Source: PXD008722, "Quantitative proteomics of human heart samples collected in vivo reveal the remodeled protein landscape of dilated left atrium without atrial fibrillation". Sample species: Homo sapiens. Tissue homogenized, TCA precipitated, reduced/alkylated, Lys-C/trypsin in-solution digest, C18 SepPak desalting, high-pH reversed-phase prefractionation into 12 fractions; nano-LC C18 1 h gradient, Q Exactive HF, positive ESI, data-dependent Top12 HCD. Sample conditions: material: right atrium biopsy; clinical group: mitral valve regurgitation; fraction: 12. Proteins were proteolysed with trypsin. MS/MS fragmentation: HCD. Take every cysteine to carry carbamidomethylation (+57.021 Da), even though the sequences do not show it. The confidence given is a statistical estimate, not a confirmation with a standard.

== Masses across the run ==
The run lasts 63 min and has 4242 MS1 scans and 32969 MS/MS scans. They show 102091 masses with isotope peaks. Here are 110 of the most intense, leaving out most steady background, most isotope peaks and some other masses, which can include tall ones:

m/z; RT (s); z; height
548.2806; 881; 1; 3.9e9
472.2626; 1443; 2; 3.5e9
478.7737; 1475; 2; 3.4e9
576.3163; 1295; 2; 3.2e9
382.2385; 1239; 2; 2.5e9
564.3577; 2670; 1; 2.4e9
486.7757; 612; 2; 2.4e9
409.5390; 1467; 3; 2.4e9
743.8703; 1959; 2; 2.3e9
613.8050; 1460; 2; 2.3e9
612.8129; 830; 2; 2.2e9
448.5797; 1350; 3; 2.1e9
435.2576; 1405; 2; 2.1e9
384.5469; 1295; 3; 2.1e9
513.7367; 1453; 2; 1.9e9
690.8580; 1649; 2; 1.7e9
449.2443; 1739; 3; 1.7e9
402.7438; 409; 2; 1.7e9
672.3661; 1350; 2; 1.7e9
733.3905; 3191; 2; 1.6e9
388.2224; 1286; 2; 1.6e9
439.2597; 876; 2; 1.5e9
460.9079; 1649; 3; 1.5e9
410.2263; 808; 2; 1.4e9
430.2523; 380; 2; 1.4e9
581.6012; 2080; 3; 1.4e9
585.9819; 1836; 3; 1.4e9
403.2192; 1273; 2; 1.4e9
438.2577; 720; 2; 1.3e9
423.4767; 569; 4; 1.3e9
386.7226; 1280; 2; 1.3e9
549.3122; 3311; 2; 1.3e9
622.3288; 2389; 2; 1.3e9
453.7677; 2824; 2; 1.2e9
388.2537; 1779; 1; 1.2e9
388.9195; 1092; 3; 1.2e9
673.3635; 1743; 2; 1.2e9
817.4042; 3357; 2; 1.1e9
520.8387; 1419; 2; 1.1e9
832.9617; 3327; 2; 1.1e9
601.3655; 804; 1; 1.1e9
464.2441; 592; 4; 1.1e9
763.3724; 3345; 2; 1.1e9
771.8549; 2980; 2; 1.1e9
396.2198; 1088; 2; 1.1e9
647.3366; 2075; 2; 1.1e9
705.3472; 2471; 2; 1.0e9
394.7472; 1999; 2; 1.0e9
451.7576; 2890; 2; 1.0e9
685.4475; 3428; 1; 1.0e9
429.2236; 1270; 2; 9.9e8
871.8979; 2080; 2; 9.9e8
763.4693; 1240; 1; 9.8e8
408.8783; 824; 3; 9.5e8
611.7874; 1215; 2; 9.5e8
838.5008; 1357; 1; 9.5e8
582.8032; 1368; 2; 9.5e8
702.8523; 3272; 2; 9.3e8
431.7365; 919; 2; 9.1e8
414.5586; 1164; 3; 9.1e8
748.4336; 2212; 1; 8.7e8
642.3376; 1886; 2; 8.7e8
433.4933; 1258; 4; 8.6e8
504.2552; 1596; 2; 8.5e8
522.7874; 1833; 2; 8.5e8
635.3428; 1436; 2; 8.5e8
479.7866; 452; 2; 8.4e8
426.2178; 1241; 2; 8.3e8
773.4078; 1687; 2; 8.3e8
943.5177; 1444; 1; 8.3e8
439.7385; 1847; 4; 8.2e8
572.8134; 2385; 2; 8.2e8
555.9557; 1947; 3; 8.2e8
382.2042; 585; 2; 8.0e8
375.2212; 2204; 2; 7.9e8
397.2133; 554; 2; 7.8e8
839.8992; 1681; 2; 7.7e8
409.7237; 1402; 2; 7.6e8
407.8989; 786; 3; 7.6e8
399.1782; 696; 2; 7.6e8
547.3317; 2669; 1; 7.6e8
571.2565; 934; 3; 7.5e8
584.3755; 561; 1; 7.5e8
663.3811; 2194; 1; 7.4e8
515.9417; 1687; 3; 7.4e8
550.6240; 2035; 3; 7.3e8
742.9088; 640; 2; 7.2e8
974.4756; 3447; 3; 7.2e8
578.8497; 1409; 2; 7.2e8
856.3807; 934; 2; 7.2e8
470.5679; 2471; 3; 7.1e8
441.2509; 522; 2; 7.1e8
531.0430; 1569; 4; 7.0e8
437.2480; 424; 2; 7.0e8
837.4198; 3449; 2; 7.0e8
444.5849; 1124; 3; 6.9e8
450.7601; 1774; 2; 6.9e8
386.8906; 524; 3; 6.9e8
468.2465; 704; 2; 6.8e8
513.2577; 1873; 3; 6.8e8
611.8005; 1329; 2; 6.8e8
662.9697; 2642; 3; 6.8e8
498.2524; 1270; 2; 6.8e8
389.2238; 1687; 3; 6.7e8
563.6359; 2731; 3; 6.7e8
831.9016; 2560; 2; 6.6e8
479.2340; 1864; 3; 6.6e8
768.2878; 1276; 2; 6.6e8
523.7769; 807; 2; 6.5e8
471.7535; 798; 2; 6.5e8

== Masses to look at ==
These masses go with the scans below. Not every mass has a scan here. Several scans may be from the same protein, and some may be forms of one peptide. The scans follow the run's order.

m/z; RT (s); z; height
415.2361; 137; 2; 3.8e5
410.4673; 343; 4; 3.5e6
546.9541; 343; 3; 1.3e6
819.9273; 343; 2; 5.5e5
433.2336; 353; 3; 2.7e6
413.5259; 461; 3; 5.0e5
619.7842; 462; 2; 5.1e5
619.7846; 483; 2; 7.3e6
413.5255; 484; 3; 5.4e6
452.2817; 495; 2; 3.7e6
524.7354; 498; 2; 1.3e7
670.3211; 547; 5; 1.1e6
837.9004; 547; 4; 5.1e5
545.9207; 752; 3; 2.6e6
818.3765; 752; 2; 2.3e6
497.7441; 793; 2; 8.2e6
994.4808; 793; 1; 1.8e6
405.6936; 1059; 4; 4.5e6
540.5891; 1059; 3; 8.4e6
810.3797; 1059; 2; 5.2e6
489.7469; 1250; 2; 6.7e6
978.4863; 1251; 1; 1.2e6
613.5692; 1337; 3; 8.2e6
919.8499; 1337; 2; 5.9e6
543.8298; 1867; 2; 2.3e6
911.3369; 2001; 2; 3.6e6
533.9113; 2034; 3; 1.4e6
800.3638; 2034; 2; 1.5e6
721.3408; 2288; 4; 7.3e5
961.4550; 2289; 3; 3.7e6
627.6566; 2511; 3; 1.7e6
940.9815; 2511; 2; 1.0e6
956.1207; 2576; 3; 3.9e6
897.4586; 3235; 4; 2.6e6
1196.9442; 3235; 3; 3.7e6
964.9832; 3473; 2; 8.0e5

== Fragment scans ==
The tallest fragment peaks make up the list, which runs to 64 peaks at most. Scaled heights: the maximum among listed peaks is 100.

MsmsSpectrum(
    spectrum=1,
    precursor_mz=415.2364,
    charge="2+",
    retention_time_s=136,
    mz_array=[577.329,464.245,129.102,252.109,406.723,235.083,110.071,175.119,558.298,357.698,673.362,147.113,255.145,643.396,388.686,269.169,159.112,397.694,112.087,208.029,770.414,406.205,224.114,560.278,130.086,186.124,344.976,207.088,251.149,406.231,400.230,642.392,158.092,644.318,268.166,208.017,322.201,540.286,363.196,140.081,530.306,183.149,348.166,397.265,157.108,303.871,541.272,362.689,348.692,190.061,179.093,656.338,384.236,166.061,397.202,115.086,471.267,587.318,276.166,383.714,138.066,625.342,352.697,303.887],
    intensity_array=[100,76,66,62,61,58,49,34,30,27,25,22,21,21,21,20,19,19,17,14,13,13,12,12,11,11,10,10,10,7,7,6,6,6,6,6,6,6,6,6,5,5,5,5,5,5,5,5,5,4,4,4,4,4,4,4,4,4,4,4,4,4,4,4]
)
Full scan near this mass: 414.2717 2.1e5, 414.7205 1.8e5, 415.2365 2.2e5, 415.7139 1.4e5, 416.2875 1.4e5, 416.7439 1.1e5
Fragment annotation:
175.12: y1
560.28: y5
673.36: y6
384.24: b3
471.27: b4
558.30: b5
157.11: y1-H2O
158.09: y1-NH3
255.15: y2-NH3
656.34: y6-NH3
540.29: b5-H2O
541.27: b5-NH3
530.31: a5
406.23: precursor-H2O++
406.72: precursor-NH3++
112.09: imm R-NH3
Best candidate: RLNSSPR, confident
Protein: Ribosomal protein S6 kinase beta-2 (RPS6KB2, Q9UBS0)

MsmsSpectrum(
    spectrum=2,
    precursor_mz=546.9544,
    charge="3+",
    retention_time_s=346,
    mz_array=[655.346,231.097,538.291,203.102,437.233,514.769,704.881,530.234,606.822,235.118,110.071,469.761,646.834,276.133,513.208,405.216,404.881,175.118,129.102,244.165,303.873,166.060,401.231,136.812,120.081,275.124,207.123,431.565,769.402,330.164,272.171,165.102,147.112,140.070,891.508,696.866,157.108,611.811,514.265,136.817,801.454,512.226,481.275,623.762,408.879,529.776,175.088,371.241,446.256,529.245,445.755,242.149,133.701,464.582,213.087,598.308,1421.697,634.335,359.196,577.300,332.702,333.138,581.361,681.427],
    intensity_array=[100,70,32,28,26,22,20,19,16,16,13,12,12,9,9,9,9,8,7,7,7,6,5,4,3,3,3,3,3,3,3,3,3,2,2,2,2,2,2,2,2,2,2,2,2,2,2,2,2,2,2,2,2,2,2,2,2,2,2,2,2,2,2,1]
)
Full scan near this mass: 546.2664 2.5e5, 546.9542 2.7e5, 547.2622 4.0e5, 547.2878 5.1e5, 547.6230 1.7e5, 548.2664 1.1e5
Fragment annotation:
175.12: y1
272.17: y2
371.24: y3
332.70: y5++
801.45: y6
401.23: y6++
469.76: y7++
538.29: y8++
606.82: y9++
655.35: y10++
437.23: y10+++
704.88: y11++
769.40: y12++
231.10: b2
330.16: b3
157.11: y1-H2O
529.78: y8-NH3++
598.31: y9-NH3++
646.83: y10-NH3++
213.09: b2-H2O
203.10: a2
207.12: internal PH-CO
235.12: internal PH
275.12: internal HH
110.07: imm H
Best candidate: TEVPHHHHHRVPR, confident
Protein: Sarcoplasmic reticulum histidine-rich calcium-binding protein (HRC, P23327)

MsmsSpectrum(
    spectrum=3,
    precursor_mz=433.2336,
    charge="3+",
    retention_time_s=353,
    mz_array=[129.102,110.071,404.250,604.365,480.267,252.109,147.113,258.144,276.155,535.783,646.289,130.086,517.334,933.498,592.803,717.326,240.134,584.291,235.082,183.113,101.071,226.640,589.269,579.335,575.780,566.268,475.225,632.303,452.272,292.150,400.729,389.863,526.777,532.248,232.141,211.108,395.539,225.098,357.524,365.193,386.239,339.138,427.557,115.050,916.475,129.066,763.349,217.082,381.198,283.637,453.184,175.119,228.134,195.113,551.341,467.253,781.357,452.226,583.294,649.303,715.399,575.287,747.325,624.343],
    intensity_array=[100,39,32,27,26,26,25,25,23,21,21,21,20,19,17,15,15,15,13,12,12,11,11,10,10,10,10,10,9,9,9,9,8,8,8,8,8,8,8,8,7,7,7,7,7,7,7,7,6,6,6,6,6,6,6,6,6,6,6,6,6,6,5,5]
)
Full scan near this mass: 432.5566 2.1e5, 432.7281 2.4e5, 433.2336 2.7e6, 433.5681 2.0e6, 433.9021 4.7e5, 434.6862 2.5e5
Fragment annotation:
147.11: y1
276.16: y2
404.25: y3
517.33: y4
604.37: y5
933.50: y8
467.25: y8++
535.78: y9++
357.52: y9+++
592.80: y10++
395.54: y10+++
228.13: b2
365.19: b3
452.23: b4
566.27: b5
283.64: b5++
781.36: b7
129.10: y1-H2O
130.09: y1-NH3
258.14: y2-H2O
386.24: y3-H2O
715.40: y6-NH3
916.48: y8-NH3
526.78: y9-H2O++
584.29: y10-NH3++
211.11: b2-NH3
763.35: b7-H2O
427.56: precursor-NH3+++
225.10: internal HS
252.11: internal NH
339.14: internal NHS
453.18: internal NHSN
101.07: imm Q
110.07: imm H
Best candidate: INHSNQSIKEK, confident
Protein: Armadillo repeat-containing protein 10 (ARMC10, Q8N2F6)
Likely co-fragmented peptide: RHSVVAGGGGGEGR/3 at m/z 432.56, with y1 175.12, y2 232.14, b3 381.20, y5 475.23, b4 480.27, y6 532.25, b5 579.34, y7 589.27, y8 646.29, y9 717.33

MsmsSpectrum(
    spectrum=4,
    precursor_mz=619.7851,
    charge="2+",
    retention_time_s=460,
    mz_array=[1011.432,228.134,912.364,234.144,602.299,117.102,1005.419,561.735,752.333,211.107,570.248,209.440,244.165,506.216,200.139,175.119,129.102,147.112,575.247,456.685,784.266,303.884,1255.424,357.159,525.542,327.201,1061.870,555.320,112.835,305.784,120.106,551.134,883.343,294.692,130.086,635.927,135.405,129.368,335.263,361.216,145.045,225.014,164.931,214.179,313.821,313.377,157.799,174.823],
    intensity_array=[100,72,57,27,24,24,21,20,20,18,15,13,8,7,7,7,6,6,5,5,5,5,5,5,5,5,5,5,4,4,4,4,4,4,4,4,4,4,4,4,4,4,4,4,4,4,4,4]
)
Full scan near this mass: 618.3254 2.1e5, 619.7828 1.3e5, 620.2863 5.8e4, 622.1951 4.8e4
Fragment annotation:
147.11: y1
234.14: y2
752.33: y6
912.36: y7
456.69: y7++
1011.43: y8
506.22: y8++
570.25: y9++
228.13: b2
327.20: b3
1005.42: b8
129.10: y1-H2O
130.09: y1-NH3
561.74: y9-NH3++
211.11: b2-NH3
200.14: a2
Best candidate: VQVCSCRN(+0.98)SK, confident
Protein: Cadherin-13 (CDH13, P55290)

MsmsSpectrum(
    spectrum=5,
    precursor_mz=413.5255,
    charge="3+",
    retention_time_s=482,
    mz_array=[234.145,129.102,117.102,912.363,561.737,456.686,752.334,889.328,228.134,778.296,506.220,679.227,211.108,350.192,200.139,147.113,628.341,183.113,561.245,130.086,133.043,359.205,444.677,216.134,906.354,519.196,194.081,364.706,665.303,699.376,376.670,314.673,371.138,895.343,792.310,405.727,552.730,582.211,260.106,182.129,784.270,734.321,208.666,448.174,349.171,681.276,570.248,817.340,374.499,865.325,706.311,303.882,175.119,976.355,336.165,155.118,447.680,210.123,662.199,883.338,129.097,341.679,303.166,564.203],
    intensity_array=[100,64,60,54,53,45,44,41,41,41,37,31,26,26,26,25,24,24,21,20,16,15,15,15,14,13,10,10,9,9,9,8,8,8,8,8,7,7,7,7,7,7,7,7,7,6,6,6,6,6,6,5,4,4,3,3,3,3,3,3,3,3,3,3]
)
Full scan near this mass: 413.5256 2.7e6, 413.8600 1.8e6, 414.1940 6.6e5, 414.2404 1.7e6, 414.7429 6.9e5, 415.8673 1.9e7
Same neutral mass as scan 4, at another charge and at about the same time. The peaks in common include scan 4's b2, y1, y2, y6, y7, y7++, y8++ and y9++.
Fragment annotation:
147.11: y1
234.15: y2
349.17: y3
665.30: y5
752.33: y6
376.67: y6++
912.36: y7
456.69: y7++
506.22: y8++
570.25: y9++
228.13: b2
129.10: y1-H2O
130.09: y1-NH3
216.13: y2-H2O
734.32: y6-H2O
895.34: y7-NH3
447.68: y7-H2O++
448.17: y7-NH3++
561.25: y9-H2O++
561.74: y9-NH3++
210.12: b2-H2O
211.11: b2-NH3
200.14: a2
260.11: internal VC
519.20: internal SCRN(+0.98)
564.20: internal CSCR
133.04: imm C(cam)
Best candidate: VQVCSCRN(+0.98)SK, confident
Protein: Cadherin-13 (CDH13, P55290)

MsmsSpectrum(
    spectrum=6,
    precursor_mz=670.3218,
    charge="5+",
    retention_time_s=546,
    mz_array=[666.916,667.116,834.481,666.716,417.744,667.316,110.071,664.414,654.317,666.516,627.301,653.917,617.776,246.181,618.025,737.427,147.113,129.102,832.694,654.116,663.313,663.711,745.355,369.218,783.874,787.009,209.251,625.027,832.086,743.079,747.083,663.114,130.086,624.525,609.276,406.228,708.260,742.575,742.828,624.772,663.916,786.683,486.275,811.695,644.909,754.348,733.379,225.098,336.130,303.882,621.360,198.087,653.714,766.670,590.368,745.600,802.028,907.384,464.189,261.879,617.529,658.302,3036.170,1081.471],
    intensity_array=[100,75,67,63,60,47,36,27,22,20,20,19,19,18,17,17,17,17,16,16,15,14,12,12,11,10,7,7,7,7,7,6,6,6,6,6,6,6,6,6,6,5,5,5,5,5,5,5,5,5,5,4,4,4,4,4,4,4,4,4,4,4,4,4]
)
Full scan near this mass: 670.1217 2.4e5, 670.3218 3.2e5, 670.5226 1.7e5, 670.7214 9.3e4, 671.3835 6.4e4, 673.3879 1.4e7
Fragment annotation:
147.11: y1
246.18: y2
737.43: y7
369.22: y7++
834.48: y8
417.74: y8++
486.28: y9++
733.38: y20+++
129.10: y1-H2O
130.09: y1-NH3
198.09: b2-H2O
336.13: b3-NH3
464.19: b4-NH3
708.26: b6-NH3
666.52: precursor-H2O^5
666.72: precursor-NH3^5
110.07: imm H
666.92: precursor-NH3^5 isotope
667.12: precursor-NH3^5 2nd isotope
667.32: precursor-NH3^5 3rd isotope
Best candidate: QSHQDEETGHGQRGSIKEM(+15.99)SHHPPGHTVVK as its M+1 isotope, tentative
Protein: Sarcoplasmic reticulum histidine-rich calcium-binding protein (HRC, P23327), if the peptide is right

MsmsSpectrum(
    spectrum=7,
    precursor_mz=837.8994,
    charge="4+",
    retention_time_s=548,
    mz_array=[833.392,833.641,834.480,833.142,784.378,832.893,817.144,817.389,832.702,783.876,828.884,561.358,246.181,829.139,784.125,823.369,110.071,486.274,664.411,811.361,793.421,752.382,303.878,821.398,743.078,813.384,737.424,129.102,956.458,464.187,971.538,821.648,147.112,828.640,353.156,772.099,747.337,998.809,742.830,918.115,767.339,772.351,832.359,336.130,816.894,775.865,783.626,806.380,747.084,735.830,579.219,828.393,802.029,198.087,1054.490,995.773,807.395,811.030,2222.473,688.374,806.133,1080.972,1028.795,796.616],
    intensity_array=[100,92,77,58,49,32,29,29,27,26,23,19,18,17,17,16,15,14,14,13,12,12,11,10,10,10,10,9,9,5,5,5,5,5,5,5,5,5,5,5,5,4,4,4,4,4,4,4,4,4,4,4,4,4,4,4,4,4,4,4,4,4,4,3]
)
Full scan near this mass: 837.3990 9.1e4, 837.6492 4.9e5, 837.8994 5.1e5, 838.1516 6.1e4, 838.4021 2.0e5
Fragment annotation:
147.11: y1
246.18: y2
737.42: y7
834.48: y8
971.54: y9
486.27: y9++
998.81: y27+++
783.63: y28++++
353.16: b3
129.10: y1-H2O
198.09: b2-H2O
336.13: b3-NH3
464.19: b4-NH3
579.22: b5-NH3
821.40: precursor-CH4SO++++
832.89: precursor-H2O++++
833.14: precursor-NH3++++
110.07: imm H
783.88: y28++++ isotope
784.13: y28++++ 2nd isotope
784.38: y28++++ 3rd isotope
821.65: precursor-CH4SO++++ isotope
833.39: precursor-NH3++++ isotope
833.64: precursor-NH3++++ 2nd isotope
Best candidate: QSHQDEETGHGQRGSIKEM(+15.99)SHHPPGHTVVK as its M+2 isotope, tentative
Protein: Sarcoplasmic reticulum histidine-rich calcium-binding protein (HRC, P23327), if the peptide is right

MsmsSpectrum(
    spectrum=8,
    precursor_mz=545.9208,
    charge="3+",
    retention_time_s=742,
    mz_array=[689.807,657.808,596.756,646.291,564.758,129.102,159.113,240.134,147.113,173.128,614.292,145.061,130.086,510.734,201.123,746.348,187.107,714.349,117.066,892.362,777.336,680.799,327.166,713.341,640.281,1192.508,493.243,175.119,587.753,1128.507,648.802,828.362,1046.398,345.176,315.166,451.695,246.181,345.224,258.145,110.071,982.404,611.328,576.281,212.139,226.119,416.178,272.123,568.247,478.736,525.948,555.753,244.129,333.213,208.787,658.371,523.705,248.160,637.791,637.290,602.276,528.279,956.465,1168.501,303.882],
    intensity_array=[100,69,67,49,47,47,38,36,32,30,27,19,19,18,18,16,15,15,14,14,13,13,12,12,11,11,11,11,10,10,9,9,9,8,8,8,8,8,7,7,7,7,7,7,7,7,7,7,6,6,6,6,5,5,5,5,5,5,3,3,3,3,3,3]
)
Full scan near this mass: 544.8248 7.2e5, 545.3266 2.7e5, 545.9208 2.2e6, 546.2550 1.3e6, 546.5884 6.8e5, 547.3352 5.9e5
Fragment annotation:
147.11: y1
246.18: y2
333.21: y3
493.24: y4
640.28: y5
777.34: y6
892.36: y7
510.73: y8++
568.25: y9++
1192.51: y10
596.76: y10++
646.29: y11++
689.81: y12++
746.35: y13++
145.06: b2
258.15: b3
345.18: b4
129.10: y1-H2O
130.09: y1-NH3
576.28: y5-CH4SO
713.34: y6-CH4SO
828.36: y7-CH4SO
956.47: y8-CH4SO
478.74: y8-CH4SO++
1128.51: y10-CH4SO
564.76: y10-CH4SO++
587.75: y10-H2O++
614.29: y11-CH4SO++
637.29: y11-H2O++
657.81: y12-CH4SO++
680.80: y12-H2O++
714.35: y13-CH4SO++
240.13: b3-H2O
327.17: b4-H2O
117.07: a2
159.11: internal SV-CO
173.13: internal SL-CO
187.11: internal SV
201.12: internal SL
244.13: internal DK
272.12: internal VGD
416.18: internal GDKD
110.07: imm H
637.79: y11-H2O++ isotope
Best candidate: GSLSVGDKDHM(+15.99)CSVK, confident
Protein: Prostacyclin synthase (PTGIS, Q16647)

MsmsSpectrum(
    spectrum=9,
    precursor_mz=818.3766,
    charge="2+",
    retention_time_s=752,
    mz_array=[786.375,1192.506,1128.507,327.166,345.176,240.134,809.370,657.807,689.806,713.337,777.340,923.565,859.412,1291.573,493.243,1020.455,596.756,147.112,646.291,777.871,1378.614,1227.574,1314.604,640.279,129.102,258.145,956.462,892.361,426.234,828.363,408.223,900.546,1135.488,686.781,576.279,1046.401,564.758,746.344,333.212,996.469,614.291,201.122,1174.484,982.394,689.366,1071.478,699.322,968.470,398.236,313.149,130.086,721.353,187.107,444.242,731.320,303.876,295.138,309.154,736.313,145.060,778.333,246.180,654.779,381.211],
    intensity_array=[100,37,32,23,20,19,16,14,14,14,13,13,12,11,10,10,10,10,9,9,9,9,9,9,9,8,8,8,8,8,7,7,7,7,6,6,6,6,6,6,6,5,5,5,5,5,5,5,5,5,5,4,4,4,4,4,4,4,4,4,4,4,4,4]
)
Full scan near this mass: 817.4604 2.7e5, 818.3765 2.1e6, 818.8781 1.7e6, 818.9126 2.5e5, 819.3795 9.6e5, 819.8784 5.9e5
Same neutral mass as scan 8, in a different charge state and at about the same time. The peaks in common include scan 8's y5, y6, y7, y10, y10++, y11++, y12++ and y13++.
Fragment annotation:
147.11: y1
246.18: y2
333.21: y3
493.24: y4
640.28: y5
777.34: y6
892.36: y7
1020.46: y8
1135.49: y9
1192.51: y10
596.76: y10++
1291.57: y11
646.29: y11++
1378.61: y12
689.81: y12++
746.34: y13++
145.06: b2
258.15: b3
345.18: b4
444.24: b5
859.41: b9
996.47: b10
129.10: y1-H2O
130.09: y1-NH3
576.28: y5-CH4SO
713.34: y6-CH4SO
828.36: y7-CH4SO
956.46: y8-CH4SO
1128.51: y10-CH4SO
1174.48: y10-H2O
564.76: y10-CH4SO++
1227.57: y11-CH4SO
614.29: y11-CH4SO++
1314.60: y12-CH4SO
657.81: y12-CH4SO++
240.13: b3-H2O
327.17: b4-H2O
426.23: b5-H2O
686.78: b13-H2O++
736.31: b14-H2O++
786.38: precursor-CH4SO++
809.37: precursor-H2O++
187.11: internal SV
201.12: internal SL
Best candidate: GSLSVGDKDHM(+15.99)CSVK, confident
Protein: Prostacyclin synthase (PTGIS, Q16647)

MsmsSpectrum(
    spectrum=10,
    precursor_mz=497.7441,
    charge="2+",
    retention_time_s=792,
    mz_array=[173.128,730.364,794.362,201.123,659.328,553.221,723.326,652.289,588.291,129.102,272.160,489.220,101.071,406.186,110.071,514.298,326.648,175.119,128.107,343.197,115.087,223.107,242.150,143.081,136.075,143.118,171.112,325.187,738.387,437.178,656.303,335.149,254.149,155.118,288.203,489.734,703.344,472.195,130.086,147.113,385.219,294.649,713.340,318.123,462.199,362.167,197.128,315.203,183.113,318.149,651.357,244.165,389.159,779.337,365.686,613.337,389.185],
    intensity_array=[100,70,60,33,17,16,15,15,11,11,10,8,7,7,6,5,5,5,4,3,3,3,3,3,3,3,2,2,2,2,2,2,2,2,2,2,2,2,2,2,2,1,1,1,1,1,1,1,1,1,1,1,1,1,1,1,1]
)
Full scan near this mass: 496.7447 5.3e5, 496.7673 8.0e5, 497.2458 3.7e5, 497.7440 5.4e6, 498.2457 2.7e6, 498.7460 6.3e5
Fragment annotation:
175.12: y1
335.15: y2
406.19: y3
553.22: y4
652.29: y5
326.65: y5++
723.33: y6
362.17: y6++
794.36: y7
201.12: b2
272.16: b3
343.20: b4
318.12: y2-NH3
389.16: y3-NH3
489.22: y4-CH4SO
588.29: y5-CH4SO
294.65: y5-CH4SO++
659.33: y6-CH4SO
730.36: y7-CH4SO
183.11: b2-H2O
254.15: b3-H2O
325.19: b4-H2O
173.13: a2
244.17: a3
315.20: a4
115.09: internal AA-CO
143.08: internal AA
143.12: internal VA-CO
171.11: internal VA
242.15: internal VAA
318.15: internal AVM(+15.99)
389.19: internal AAVM(+15.99)
Best candidate: TVAAVM(+15.99)ACR, confident
Protein: ER membrane protein complex subunit 1 (EMC1, Q8N766)

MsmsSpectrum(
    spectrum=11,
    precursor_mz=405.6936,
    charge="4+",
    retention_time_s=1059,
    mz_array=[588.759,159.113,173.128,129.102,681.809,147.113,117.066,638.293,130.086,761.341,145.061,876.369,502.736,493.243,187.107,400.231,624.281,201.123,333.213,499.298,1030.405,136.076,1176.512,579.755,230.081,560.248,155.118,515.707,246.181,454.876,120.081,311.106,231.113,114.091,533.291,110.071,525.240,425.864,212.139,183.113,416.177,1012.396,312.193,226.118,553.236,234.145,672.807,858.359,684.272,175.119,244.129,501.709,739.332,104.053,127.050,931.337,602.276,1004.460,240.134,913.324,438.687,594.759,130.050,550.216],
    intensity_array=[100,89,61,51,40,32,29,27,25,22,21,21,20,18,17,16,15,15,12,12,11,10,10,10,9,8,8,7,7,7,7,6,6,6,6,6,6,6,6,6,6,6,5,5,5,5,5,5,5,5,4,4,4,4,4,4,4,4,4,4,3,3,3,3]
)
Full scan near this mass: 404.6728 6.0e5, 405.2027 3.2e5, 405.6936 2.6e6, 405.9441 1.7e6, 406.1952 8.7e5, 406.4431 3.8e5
Against scan 9, the neutral mass is about 15.99 Da lighter. Shared peaks include scan 9's b2, y1, y2, y3 and y4. Shifted by that mass: scan 9's y5 to 624.28, y6 to 761.34, y7 to 876.37, y8 to 1004.46, y10 to 1176.51.
Fragment annotation:
147.11: y1
246.18: y2
333.21: y3
493.24: y4
624.28: y5
761.34: y6
876.37: y7
438.69: y7++
1004.46: y8
502.74: y8++
560.25: y9++
1176.51: y10
588.76: y10++
638.29: y11++
425.86: y11+++
681.81: y12++
454.88: y12+++
145.06: b2
129.10: y1-H2O
130.09: y1-NH3
858.36: y7-H2O
579.76: y10-H2O++
672.81: y12-H2O++
127.05: b2-H2O
240.13: b3-H2O
117.07: a2
159.11: internal SV-CO
173.13: internal SL-CO
183.11: internal SL-H2O
187.11: internal SV
201.12: internal SL
244.13: internal DK
416.18: internal GDKD
104.05: imm M
110.07: imm H
Best candidate: GSLSVGDKDHMCSVK, confident
Protein: Prostacyclin synthase (PTGIS, Q16647)

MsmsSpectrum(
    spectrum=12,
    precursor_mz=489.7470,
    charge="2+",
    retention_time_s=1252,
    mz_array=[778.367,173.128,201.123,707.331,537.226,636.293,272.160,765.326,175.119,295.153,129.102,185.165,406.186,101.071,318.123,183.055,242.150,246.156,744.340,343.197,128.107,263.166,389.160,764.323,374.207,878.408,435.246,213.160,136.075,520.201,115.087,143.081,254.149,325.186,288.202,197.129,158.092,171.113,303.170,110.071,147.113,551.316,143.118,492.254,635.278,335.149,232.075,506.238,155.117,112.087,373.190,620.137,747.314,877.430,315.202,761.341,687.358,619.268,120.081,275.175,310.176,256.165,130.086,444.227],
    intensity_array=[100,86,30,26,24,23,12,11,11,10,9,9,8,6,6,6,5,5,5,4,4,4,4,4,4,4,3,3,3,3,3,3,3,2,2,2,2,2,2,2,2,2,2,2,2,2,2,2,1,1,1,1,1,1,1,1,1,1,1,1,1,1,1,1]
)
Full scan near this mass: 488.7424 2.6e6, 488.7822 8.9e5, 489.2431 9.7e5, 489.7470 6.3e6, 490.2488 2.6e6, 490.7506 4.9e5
Relative to scan 10, this peptide measures about 15.99 Da lighter. The peaks in common include scan 10's b2, b3, b4, y1, y2 and y3. Moved by the same mass: scan 10's y4 to 537.23, y5 to 636.29, y6 to 707.33, y7 to 778.37.
Fragment annotation:
175.12: y1
335.15: y2
406.19: y3
537.23: y4
636.29: y5
707.33: y6
778.37: y7
877.43: y8
201.12: b2
272.16: b3
343.20: b4
158.09: y1-NH3
318.12: y2-NH3
389.16: y3-NH3
520.20: y4-NH3
619.27: y5-NH3
761.34: y7-NH3
254.15: b3-H2O
325.19: b4-H2O
173.13: a2
315.20: a4
115.09: internal AA-CO
143.08: internal AA
143.12: internal VA-CO
171.11: internal VA
232.08: internal AC
242.15: internal VAA
373.19: internal AAVM
112.09: imm R-NH3
Best candidate: TVAAVMACR, confident
Protein: ER membrane protein complex subunit 1 (EMC1, Q8N766)

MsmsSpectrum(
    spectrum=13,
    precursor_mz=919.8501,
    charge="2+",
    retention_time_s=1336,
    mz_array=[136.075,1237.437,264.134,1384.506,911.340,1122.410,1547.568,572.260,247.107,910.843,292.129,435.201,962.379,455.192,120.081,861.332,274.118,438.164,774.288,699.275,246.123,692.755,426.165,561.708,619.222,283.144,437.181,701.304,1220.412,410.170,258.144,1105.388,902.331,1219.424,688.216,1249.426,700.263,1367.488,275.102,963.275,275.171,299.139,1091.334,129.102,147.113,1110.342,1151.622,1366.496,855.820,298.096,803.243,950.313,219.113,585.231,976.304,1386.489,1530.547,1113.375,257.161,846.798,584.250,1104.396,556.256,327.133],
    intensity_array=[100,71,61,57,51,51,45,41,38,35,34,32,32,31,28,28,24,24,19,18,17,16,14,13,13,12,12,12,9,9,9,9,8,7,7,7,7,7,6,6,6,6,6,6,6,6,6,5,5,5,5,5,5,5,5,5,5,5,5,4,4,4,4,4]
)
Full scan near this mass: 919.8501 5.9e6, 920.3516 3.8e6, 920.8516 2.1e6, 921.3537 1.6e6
Fragment annotation:
147.11: y1
275.17: y2
435.20: y3
572.26: y4
701.30: y5
861.33: y6
962.38: y7
1122.41: y8
561.71: y8++
1237.44: y9
619.22: y9++
1384.51: y10
692.76: y10++
1547.57: y11
774.29: y11++
855.82: y12++
292.13: b2
455.19: b3
846.80: b12++
129.10: y1-H2O
257.16: y2-H2O
258.14: y2-NH3
1104.40: y8-H2O
1105.39: y8-NH3
1219.42: y9-H2O
1220.41: y9-NH3
1366.50: y10-H2O
1367.49: y10-NH3
1530.55: y11-NH3
274.12: b2-H2O
275.10: b2-NH3
437.18: b3-H2O
438.16: b3-NH3
584.25: b4-H2O
585.23: b4-NH3
699.28: b5-H2O
700.26: b5-NH3
1249.43: b9-H2O
1386.49: b10-H2O
264.13: a2
910.84: precursor-H2O++
911.34: precursor-NH3++
298.10: internal HC
299.14: internal YY-CO
327.13: internal YY
426.17: internal YFD
120.08: imm F
136.08: imm Y
Best candidate: QYYFDCTCEHCQK, confident
Protein: Histone-lysine N-methyltransferase SMYD1 (SMYD1, Q8NB12)

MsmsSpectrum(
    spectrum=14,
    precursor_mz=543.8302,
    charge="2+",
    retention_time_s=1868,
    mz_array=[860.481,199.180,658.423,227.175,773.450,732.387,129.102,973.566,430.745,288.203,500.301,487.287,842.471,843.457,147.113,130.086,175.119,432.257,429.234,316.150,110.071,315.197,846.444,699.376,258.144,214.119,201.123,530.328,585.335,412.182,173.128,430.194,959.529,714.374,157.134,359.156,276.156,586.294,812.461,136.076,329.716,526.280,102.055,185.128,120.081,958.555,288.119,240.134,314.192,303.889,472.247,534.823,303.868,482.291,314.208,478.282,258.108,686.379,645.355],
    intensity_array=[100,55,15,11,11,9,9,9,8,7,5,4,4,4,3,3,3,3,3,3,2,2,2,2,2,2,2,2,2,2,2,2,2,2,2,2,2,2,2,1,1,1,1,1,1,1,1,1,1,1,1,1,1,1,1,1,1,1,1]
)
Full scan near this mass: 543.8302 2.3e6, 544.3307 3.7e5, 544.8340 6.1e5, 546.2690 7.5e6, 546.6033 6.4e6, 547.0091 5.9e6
Fragment annotation:
147.11: y1
276.16: y2
432.26: y3
658.42: y5
329.72: y5++
773.45: y6
860.48: y7
430.75: y7++
973.57: y8
487.29: y8++
227.18: b2
314.21: b3
429.23: b4
129.10: y1-H2O
130.09: y1-NH3
258.14: y2-H2O
842.47: y7-H2O
843.46: y7-NH3
478.28: y8-H2O++
199.18: a2
534.82: precursor-H2O++
173.13: internal IS-CO
201.12: internal IS
316.15: internal ISD
102.06: imm E
Best candidate: LISDIIREK, confident
Protein: Glycerol-3-phosphate dehydrogenase 1-like protein (GPD1L, Q8N335)

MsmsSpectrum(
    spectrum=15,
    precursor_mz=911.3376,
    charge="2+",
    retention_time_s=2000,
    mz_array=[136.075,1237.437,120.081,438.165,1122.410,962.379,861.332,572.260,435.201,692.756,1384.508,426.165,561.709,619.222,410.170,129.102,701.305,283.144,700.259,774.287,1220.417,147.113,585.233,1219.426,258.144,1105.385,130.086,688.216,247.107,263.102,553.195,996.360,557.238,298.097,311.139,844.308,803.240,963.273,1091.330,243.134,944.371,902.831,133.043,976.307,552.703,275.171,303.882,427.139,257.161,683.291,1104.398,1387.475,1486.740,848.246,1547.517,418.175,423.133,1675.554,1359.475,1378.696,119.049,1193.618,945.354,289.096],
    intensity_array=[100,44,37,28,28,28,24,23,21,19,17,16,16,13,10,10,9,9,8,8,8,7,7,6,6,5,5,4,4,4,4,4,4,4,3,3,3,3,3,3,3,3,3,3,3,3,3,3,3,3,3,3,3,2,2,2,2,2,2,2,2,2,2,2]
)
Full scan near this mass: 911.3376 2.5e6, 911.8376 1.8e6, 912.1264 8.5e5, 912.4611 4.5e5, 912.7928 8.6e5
Relative to scan 13, the neutral mass is about 17.03 Da lighter. The peaks in common include scan 13's y7, y8, y8++, y9, y9++, y10, y10++ and y11++. Shifted by that mass: scan 13's b3 to 438.17.
Fragment annotation:
147.11: y1
275.17: y2
435.20: y3
572.26: y4
701.31: y5
861.33: y6
962.38: y7
1122.41: y8
561.71: y8++
1237.44: y9
619.22: y9++
1384.51: y10
692.76: y10++
774.29: y11++
438.17: b3
585.23: b4
700.26: b5
1387.48: b10
1675.55: b12
129.10: y1-H2O
130.09: y1-NH3
257.16: y2-H2O
258.14: y2-NH3
418.18: y3-NH3
683.29: y5-H2O
844.31: y6-NH3
944.37: y7-H2O
945.35: y7-NH3
1104.40: y8-H2O
1105.39: y8-NH3
552.70: y8-H2O++
553.20: y8-NH3++
1219.43: y9-H2O
1220.42: y9-NH3
247.11: a2
410.17: a3
557.24: a4
1359.48: a10
263.10: internal FD
283.14: internal YF-CO
289.10: internal CQ
298.10: internal HC
311.14: internal YF
423.13: internal FDC
426.17: internal YFD
427.14: internal CEH
120.08: imm F
133.04: imm C(cam)
136.08: imm Y
Best candidate: (-17.03)-QYYFDCTCEHCQK, confident
Protein: Histone-lysine N-methyltransferase SMYD1 (SMYD1, Q8NB12)

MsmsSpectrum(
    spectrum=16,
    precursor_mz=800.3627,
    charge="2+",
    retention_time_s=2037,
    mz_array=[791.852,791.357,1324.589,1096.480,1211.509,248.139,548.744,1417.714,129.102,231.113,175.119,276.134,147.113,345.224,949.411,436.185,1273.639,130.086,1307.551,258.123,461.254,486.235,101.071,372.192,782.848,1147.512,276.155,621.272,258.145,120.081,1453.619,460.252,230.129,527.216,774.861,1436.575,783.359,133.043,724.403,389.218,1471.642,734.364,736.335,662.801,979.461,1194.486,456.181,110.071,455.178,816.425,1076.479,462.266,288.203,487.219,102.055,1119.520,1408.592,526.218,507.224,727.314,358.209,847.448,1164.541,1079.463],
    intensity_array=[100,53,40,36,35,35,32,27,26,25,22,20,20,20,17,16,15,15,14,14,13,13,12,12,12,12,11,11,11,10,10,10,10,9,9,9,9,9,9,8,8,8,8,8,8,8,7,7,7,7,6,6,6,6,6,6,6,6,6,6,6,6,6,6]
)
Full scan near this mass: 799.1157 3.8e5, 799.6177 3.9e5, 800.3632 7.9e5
Fragment annotation:
147.11: y1
276.16: y2
436.19: y3
507.22: y4
621.27: y5
949.41: y8
1096.48: y9
548.74: y9++
1211.51: y10
736.34: y12++
276.13: b2
389.22: b3
979.46: b8
1164.54: b10
1324.59: b11
1453.62: b12
727.31: b12++
129.10: y1-H2O
130.09: y1-NH3
258.15: y2-H2O
1079.46: y9-NH3
1194.49: y10-NH3
258.12: b2-H2O
372.19: b3-NH3
486.24: b4-H2O
487.22: b4-NH3
1076.48: b9-NH3
1147.51: b10-NH3
1307.55: b11-NH3
1436.58: b12-NH3
101.07: a1
248.14: a2
791.36: precursor-H2O++
791.85: precursor-NH3++
102.06: imm E
120.08: imm F
133.04: imm C(cam)
Best candidate: QFLDFGRDNACEK, confident
Protein: [Pyruvate dehydrogenase (acetyl-transferring)] kinase isozyme 3, mitochondrial (PDK3, Q15120)

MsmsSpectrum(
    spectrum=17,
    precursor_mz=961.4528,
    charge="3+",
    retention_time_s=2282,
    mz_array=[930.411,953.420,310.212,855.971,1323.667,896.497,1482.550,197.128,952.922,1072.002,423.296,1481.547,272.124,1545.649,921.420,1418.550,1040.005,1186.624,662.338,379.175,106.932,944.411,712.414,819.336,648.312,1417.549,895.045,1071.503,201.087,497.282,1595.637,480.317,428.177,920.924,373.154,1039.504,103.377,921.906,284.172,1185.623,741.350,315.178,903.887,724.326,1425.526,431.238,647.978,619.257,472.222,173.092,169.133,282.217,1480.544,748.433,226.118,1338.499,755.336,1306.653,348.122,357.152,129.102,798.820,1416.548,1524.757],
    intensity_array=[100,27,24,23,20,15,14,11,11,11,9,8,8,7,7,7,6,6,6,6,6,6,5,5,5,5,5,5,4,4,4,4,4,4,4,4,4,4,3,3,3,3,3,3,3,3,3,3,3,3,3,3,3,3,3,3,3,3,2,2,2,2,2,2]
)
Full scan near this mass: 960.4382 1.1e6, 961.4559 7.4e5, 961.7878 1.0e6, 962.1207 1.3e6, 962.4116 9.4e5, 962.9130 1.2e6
Fragment annotation:
284.17: y2
431.24: y3
712.41: y6
896.50: y8
1323.67: y12
662.34: y12++
1071.50: y19++
201.09: b2
272.12: b3
741.35: b7
129.10: y1-H2O
1306.65: y12-NH3
1039.50: y19-CH4SO++
724.33: b7-NH3
173.09: a2
1040.01: y19-CH4SO++ isotope
1072.00: y19++ isotope
Best candidate: EAALNNQPM(+15.99)QVM(+15.99)AEPSNEPSPALFHK, fairly confident
Protein: Histone-lysine N-methyltransferase SMYD1 (SMYD1, Q8NB12)

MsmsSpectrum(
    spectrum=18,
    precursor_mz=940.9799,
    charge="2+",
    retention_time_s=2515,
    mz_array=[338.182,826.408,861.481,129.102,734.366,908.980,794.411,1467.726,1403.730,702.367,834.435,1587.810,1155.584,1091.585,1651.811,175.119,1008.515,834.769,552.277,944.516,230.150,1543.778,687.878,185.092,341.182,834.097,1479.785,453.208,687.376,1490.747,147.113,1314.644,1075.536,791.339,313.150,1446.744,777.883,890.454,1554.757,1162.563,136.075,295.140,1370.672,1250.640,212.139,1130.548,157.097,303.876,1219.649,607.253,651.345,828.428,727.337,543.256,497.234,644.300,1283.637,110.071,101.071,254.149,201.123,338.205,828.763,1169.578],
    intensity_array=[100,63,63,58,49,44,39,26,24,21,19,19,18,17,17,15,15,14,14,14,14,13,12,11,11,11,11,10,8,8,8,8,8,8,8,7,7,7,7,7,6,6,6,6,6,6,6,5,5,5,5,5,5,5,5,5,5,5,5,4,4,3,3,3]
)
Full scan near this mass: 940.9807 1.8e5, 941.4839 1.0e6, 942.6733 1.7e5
Fragment annotation:
175.12: y1
338.18: y2
453.21: y3
552.28: y4
651.35: y5
861.48: y7
1008.52: y8
1155.58: y9
1283.64: y10
1370.67: y11
1467.73: y12
734.37: y12++
1554.76: y13
777.88: y13++
1651.81: y14
826.41: y14++
890.45: y15++
230.15: b2
1543.78: b14
944.52: y8-CH4SO
1091.59: y9-CH4SO
1219.65: y10-CH4SO
1403.73: y12-CH4SO
702.37: y12-CH4SO++
1587.81: y14-CH4SO
794.41: y14-CH4SO++
212.14: b2-H2O
1479.79: b14-CH4SO
908.98: precursor-CH4SO++
157.10: internal PS-CO
185.09: internal PS
295.14: internal PSQ-H2O
313.15: internal PSQ
497.23: internal PSPSQ
607.25: internal PSQFM(+15.99)
644.30: internal PSPSQF
101.07: imm Q
136.08: imm Y
Best candidate: TKPSPSQFM(+15.99)PLVVDYR, confident
Protein: Polyribonucleotide nucleotidyltransferase 1, mitochondrial (PNPT1, Q8TCS8)

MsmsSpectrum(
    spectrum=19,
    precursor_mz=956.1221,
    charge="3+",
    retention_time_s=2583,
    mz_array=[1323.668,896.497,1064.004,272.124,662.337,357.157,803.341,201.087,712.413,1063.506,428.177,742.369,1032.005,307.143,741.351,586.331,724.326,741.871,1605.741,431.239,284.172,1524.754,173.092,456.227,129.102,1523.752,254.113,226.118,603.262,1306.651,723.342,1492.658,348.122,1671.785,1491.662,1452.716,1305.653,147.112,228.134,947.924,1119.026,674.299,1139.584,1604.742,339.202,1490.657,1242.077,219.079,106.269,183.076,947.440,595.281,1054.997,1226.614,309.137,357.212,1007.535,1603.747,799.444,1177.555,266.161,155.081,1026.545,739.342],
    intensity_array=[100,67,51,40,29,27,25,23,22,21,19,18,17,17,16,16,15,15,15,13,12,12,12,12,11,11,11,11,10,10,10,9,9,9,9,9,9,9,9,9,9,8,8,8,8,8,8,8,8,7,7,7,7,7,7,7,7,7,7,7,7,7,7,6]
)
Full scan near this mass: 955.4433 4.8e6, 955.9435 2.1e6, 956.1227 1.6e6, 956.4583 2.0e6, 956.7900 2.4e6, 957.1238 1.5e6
Compared with scan 17, the neutral mass is about 15.99 Da lighter. Shared peaks include that scan's b3, b7, y2, y3, y6, y8, y12 and y12++. Moved by the same mass, divided by the ion's charge: that scan's y19++ to 1063.51.
Fragment annotation:
147.11: y1
284.17: y2
431.24: y3
712.41: y6
799.44: y7
896.50: y8
1139.58: y10
1226.61: y11
1323.67: y12
662.34: y12++
1452.72: y13
1523.75: y14
1063.51: y19++
201.09: b2
272.12: b3
741.35: b7
129.10: y1-H2O
266.16: y2-H2O
1007.54: y9-H2O
1305.65: y12-H2O
1306.65: y12-NH3
1055.00: y19-NH3++
1119.03: y20-NH3++
183.08: b2-H2O
254.11: b3-H2O
595.28: b6-H2O
723.34: b7-H2O
724.33: b7-NH3
173.09: a2
219.08: internal M(+15.99)A
226.12: internal QP
228.13: internal LN
348.12: internal M(+15.99)AE
357.16: internal QPM
428.18: internal EPSN
456.23: internal PMQV
603.26: internal PMQVM(+15.99)
674.30: internal PMQVM(+15.99)A
1064.00: y19++ isotope
1524.75: y14 isotope
Best candidate: EAALNNQPMQVM(+15.99)AEPSNEPSPALFHK, tentative; alternatively EAALNNQPM(+15.99)QVMAEPSNEPSPALFHK, tentative
The doubt is over which residue is modified.
Protein: Histone-lysine N-methyltransferase SMYD1 (SMYD1, Q8NB12)

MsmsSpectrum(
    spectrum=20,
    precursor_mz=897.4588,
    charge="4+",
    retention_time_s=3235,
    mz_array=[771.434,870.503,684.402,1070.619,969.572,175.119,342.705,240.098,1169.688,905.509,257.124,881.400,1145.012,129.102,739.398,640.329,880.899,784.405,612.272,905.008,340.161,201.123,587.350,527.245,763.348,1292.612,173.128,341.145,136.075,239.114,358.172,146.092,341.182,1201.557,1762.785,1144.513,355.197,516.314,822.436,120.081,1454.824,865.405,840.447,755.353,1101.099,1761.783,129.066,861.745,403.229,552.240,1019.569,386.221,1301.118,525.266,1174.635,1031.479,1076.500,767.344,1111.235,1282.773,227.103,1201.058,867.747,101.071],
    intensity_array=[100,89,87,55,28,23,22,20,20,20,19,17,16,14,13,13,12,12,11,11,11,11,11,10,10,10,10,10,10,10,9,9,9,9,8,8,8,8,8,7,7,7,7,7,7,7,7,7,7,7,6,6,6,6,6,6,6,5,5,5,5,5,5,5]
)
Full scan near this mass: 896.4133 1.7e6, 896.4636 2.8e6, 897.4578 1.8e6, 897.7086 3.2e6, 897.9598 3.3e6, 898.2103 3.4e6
Fragment annotation:
175.12: y1
403.23: y3
516.31: y4
587.35: y5
684.40: y6
342.71: y6++
771.43: y7
386.22: y7++
870.50: y8
969.57: y9
1070.62: y10
1169.69: y11
1282.77: y12
1454.82: y14
905.01: y17++
257.12: b2
358.17: b3
239.11: b2-H2O
240.10: b2-NH3
340.16: b3-H2O
341.15: b3-NH3
552.24: b5-H2O
865.41: b8-NH3
1076.50: b10-NH3
612.27: b11-NH3++
1761.78: b15-NH3
880.90: b15-H2O++
881.40: b15-NH3++
1144.51: b20-NH3++
1201.06: b21-NH3++
1301.12: b23-NH3++
101.07: a1
173.13: internal VT-CO
201.12: internal VT
227.10: internal PE
341.18: internal PDK
355.20: internal PEK
525.27: internal PDKPS
527.25: internal PEKGD
640.33: internal PEKGDI
120.08: imm F
136.08: imm Y
905.51: y17++ isotope
1145.01: b20-NH3++ isotope
1201.56: b21-NH3++ isotope
1762.79: b15-NH3 isotope
Best candidate: QQTPDKPSPNM(+15.99)FYIDPEKGDIVTVVSPALLDR, fairly confident
Protein: Cadherin-13 (CDH13, P55290)

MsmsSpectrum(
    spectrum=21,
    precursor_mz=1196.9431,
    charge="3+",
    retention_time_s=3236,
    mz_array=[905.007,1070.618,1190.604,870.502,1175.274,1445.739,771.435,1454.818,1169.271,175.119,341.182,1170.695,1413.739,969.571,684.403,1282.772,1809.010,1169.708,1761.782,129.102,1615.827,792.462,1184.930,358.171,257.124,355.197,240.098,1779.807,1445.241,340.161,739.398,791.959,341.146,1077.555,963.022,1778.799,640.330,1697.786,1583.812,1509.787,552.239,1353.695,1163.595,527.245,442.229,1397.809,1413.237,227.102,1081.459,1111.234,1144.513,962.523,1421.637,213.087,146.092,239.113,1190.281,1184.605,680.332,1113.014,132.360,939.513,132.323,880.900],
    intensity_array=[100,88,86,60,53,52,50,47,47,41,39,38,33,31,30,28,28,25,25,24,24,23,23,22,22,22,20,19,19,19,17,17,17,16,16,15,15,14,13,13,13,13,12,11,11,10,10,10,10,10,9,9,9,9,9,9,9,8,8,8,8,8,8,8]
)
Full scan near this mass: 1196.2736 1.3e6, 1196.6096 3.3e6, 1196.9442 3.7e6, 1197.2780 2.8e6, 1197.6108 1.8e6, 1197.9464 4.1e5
Fragment annotation:
175.12: y1
684.40: y6
771.44: y7
870.50: y8
969.57: y9
1070.62: y10
1282.77: y12
1397.81: y13
1454.82: y14
791.96: y15++
1809.01: y17
905.01: y17++
962.52: y18++
1445.24: y26++
257.12: b2
358.17: b3
1778.80: b15
1413.24: y26-CH4SO++
239.11: b2-H2O
240.10: b2-NH3
340.16: b3-H2O
341.15: b3-NH3
552.24: b5-H2O
680.33: b6-H2O
1761.78: b15-NH3
880.90: b15-H2O++
1144.51: b20-NH3++
1190.60: precursor-NH3+++
213.09: internal PD
227.10: internal PE
341.18: internal PDK
355.20: internal PEK
442.23: internal TPDK
527.25: internal PEKGD
640.33: internal PEKGDI
792.46: y15++ isotope
963.02: y18++ isotope
1413.74: y26-CH4SO++ isotope
1445.74: y26++ isotope
1779.81: b15 isotope
Best candidate: QQTPDKPSPNM(+15.99)FYIDPEKGDIVTVVSPALLDR as its M+2 isotope, leaning; alternatively QQTPDKPSPN(+0.98)M(+15.99)FYIDPEKGDIVTVVSPALLDR as its M+1 isotope, doubtful
Deamidation and a 13C precursor both add about 1 Da.
Protein: Cadherin-13 (CDH13, P55290)

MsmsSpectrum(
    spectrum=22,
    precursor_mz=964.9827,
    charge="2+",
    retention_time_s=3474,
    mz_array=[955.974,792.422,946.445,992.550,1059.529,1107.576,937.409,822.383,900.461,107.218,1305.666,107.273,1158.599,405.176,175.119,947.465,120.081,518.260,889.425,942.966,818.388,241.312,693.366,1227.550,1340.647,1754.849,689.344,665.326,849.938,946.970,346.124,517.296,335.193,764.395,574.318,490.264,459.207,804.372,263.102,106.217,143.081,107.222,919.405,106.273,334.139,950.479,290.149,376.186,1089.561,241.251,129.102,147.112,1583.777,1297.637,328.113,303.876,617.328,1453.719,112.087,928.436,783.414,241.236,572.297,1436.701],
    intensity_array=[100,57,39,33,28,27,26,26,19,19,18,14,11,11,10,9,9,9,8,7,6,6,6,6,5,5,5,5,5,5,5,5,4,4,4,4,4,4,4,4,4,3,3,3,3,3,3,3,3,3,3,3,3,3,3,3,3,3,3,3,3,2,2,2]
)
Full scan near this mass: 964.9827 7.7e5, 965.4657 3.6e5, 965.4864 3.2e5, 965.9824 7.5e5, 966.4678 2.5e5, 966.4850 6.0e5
Fragment annotation:
175.12: y1
693.37: y6
992.55: y9
1107.58: y10
849.94: y15++
900.46: y16++
346.12: b3
459.21: b4
572.30: b5
822.38: b7
937.41: b8
1436.70: b13
1583.78: b14
1754.85: b16
1089.56: y10-H2O
1227.55: y11-NH3
1340.65: y12-NH3
1453.72: y13-NH3
783.41: y14-H2O++
328.11: b3-H2O
804.37: b7-H2O
919.41: b8-H2O
955.97: precursor-H2O++
112.09: imm R-NH3
120.08: imm F
Best candidate: ETDLLLDDSLVSIFGNR with a sodium ion in place of a proton (+21.982 Da); the site is not settled, fairly confident
Protein: Peroxiredoxin-5, mitochondrial (PRDX5, P30044)

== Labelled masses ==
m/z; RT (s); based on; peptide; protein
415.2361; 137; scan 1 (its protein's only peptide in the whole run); RLNSSPR; RPS6KB2 (rests on one peptide)
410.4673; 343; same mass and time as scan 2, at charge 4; TEVPHHHHHRVPR; HRC
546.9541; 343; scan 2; TEVPHHHHHRVPR; HRC
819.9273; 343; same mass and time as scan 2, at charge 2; TEVPHHHHHRVPR; HRC
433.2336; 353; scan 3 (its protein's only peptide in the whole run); INHSNQSIKEK; ARMC10 (rests on one peptide)
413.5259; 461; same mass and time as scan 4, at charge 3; VQVCSCRN(+0.98)SK; CDH13
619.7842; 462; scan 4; VQVCSCRN(+0.98)SK; CDH13
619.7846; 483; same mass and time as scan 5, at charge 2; VQVCSCRN(+0.98)SK; CDH13
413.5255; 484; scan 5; VQVCSCRN(+0.98)SK; CDH13
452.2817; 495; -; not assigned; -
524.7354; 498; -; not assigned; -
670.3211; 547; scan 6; QSHQDEETGHGQRGSIKEM(+15.99)SHHPPGHTVVK as its M+1 isotope (uncertain); HRC, if the peptide is right
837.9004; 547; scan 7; QSHQDEETGHGQRGSIKEM(+15.99)SHHPPGHTVVK as its M+2 isotope (uncertain); HRC, if the peptide is right
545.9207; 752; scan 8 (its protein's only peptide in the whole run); GSLSVGDKDHM(+15.99)CSVK; PTGIS (rests on one peptide)
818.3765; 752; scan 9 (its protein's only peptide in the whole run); GSLSVGDKDHM(+15.99)CSVK; PTGIS (rests on one peptide)
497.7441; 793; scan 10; TVAAVM(+15.99)ACR; EMC1
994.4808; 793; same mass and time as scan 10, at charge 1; TVAAVM(+15.99)ACR; EMC1
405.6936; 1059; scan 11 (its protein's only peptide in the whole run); GSLSVGDKDHMCSVK; PTGIS (rests on one peptide)
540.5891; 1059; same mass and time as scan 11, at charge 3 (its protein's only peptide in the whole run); GSLSVGDKDHMCSVK; PTGIS (rests on one peptide)
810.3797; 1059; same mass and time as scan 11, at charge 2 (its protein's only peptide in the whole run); GSLSVGDKDHMCSVK; PTGIS (rests on one peptide)
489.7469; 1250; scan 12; TVAAVMACR; EMC1
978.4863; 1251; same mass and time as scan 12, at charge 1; TVAAVMACR; EMC1
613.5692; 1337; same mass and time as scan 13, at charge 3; QYYFDCTCEHCQK; SMYD1
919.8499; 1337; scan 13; QYYFDCTCEHCQK; SMYD1
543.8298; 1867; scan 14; LISDIIREK; GPD1L
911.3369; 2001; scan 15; (-17.03)-QYYFDCTCEHCQK; SMYD1
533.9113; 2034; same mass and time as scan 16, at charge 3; QFLDFGRDNACEK; PDK3
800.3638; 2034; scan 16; QFLDFGRDNACEK; PDK3
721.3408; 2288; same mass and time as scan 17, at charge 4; EAALNNQPM(+15.99)QVM(+15.99)AEPSNEPSPALFHK; SMYD1
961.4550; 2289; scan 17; EAALNNQPM(+15.99)QVM(+15.99)AEPSNEPSPALFHK; SMYD1
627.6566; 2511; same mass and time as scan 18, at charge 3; TKPSPSQFM(+15.99)PLVVDYR; PNPT1
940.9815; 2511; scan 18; TKPSPSQFM(+15.99)PLVVDYR; PNPT1
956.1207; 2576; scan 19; EAALNNQPMQVM(+15.99)AEPSNEPSPALFHK (site uncertain); SMYD1
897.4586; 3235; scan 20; QQTPDKPSPNM(+15.99)FYIDPEKGDIVTVVSPALLDR; CDH13
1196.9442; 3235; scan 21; QQTPDKPSPNM(+15.99)FYIDPEKGDIVTVVSPALLDR as its M+2 isotope (uncertain); CDH13
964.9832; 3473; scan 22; ETDLLLDDSLVSIFGNR, carrying a sodium ion in place of a proton (+21.982 Da) at an undetermined site; PRDX5

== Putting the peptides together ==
- Scans 4, 5, 20 and 21: 2 peptides of Cadherin-13 (CDH13, P55290). These scans cover residues 288-319 and 677-686 of its 713 residues.
- Scans 13, 15, 17 and 19: 2 peptides of Histone-lysine N-methyltransferase SMYD1 (SMYD1, Q8NB12). These scans cover residues 269-281 and 463-488 of its 490 residues.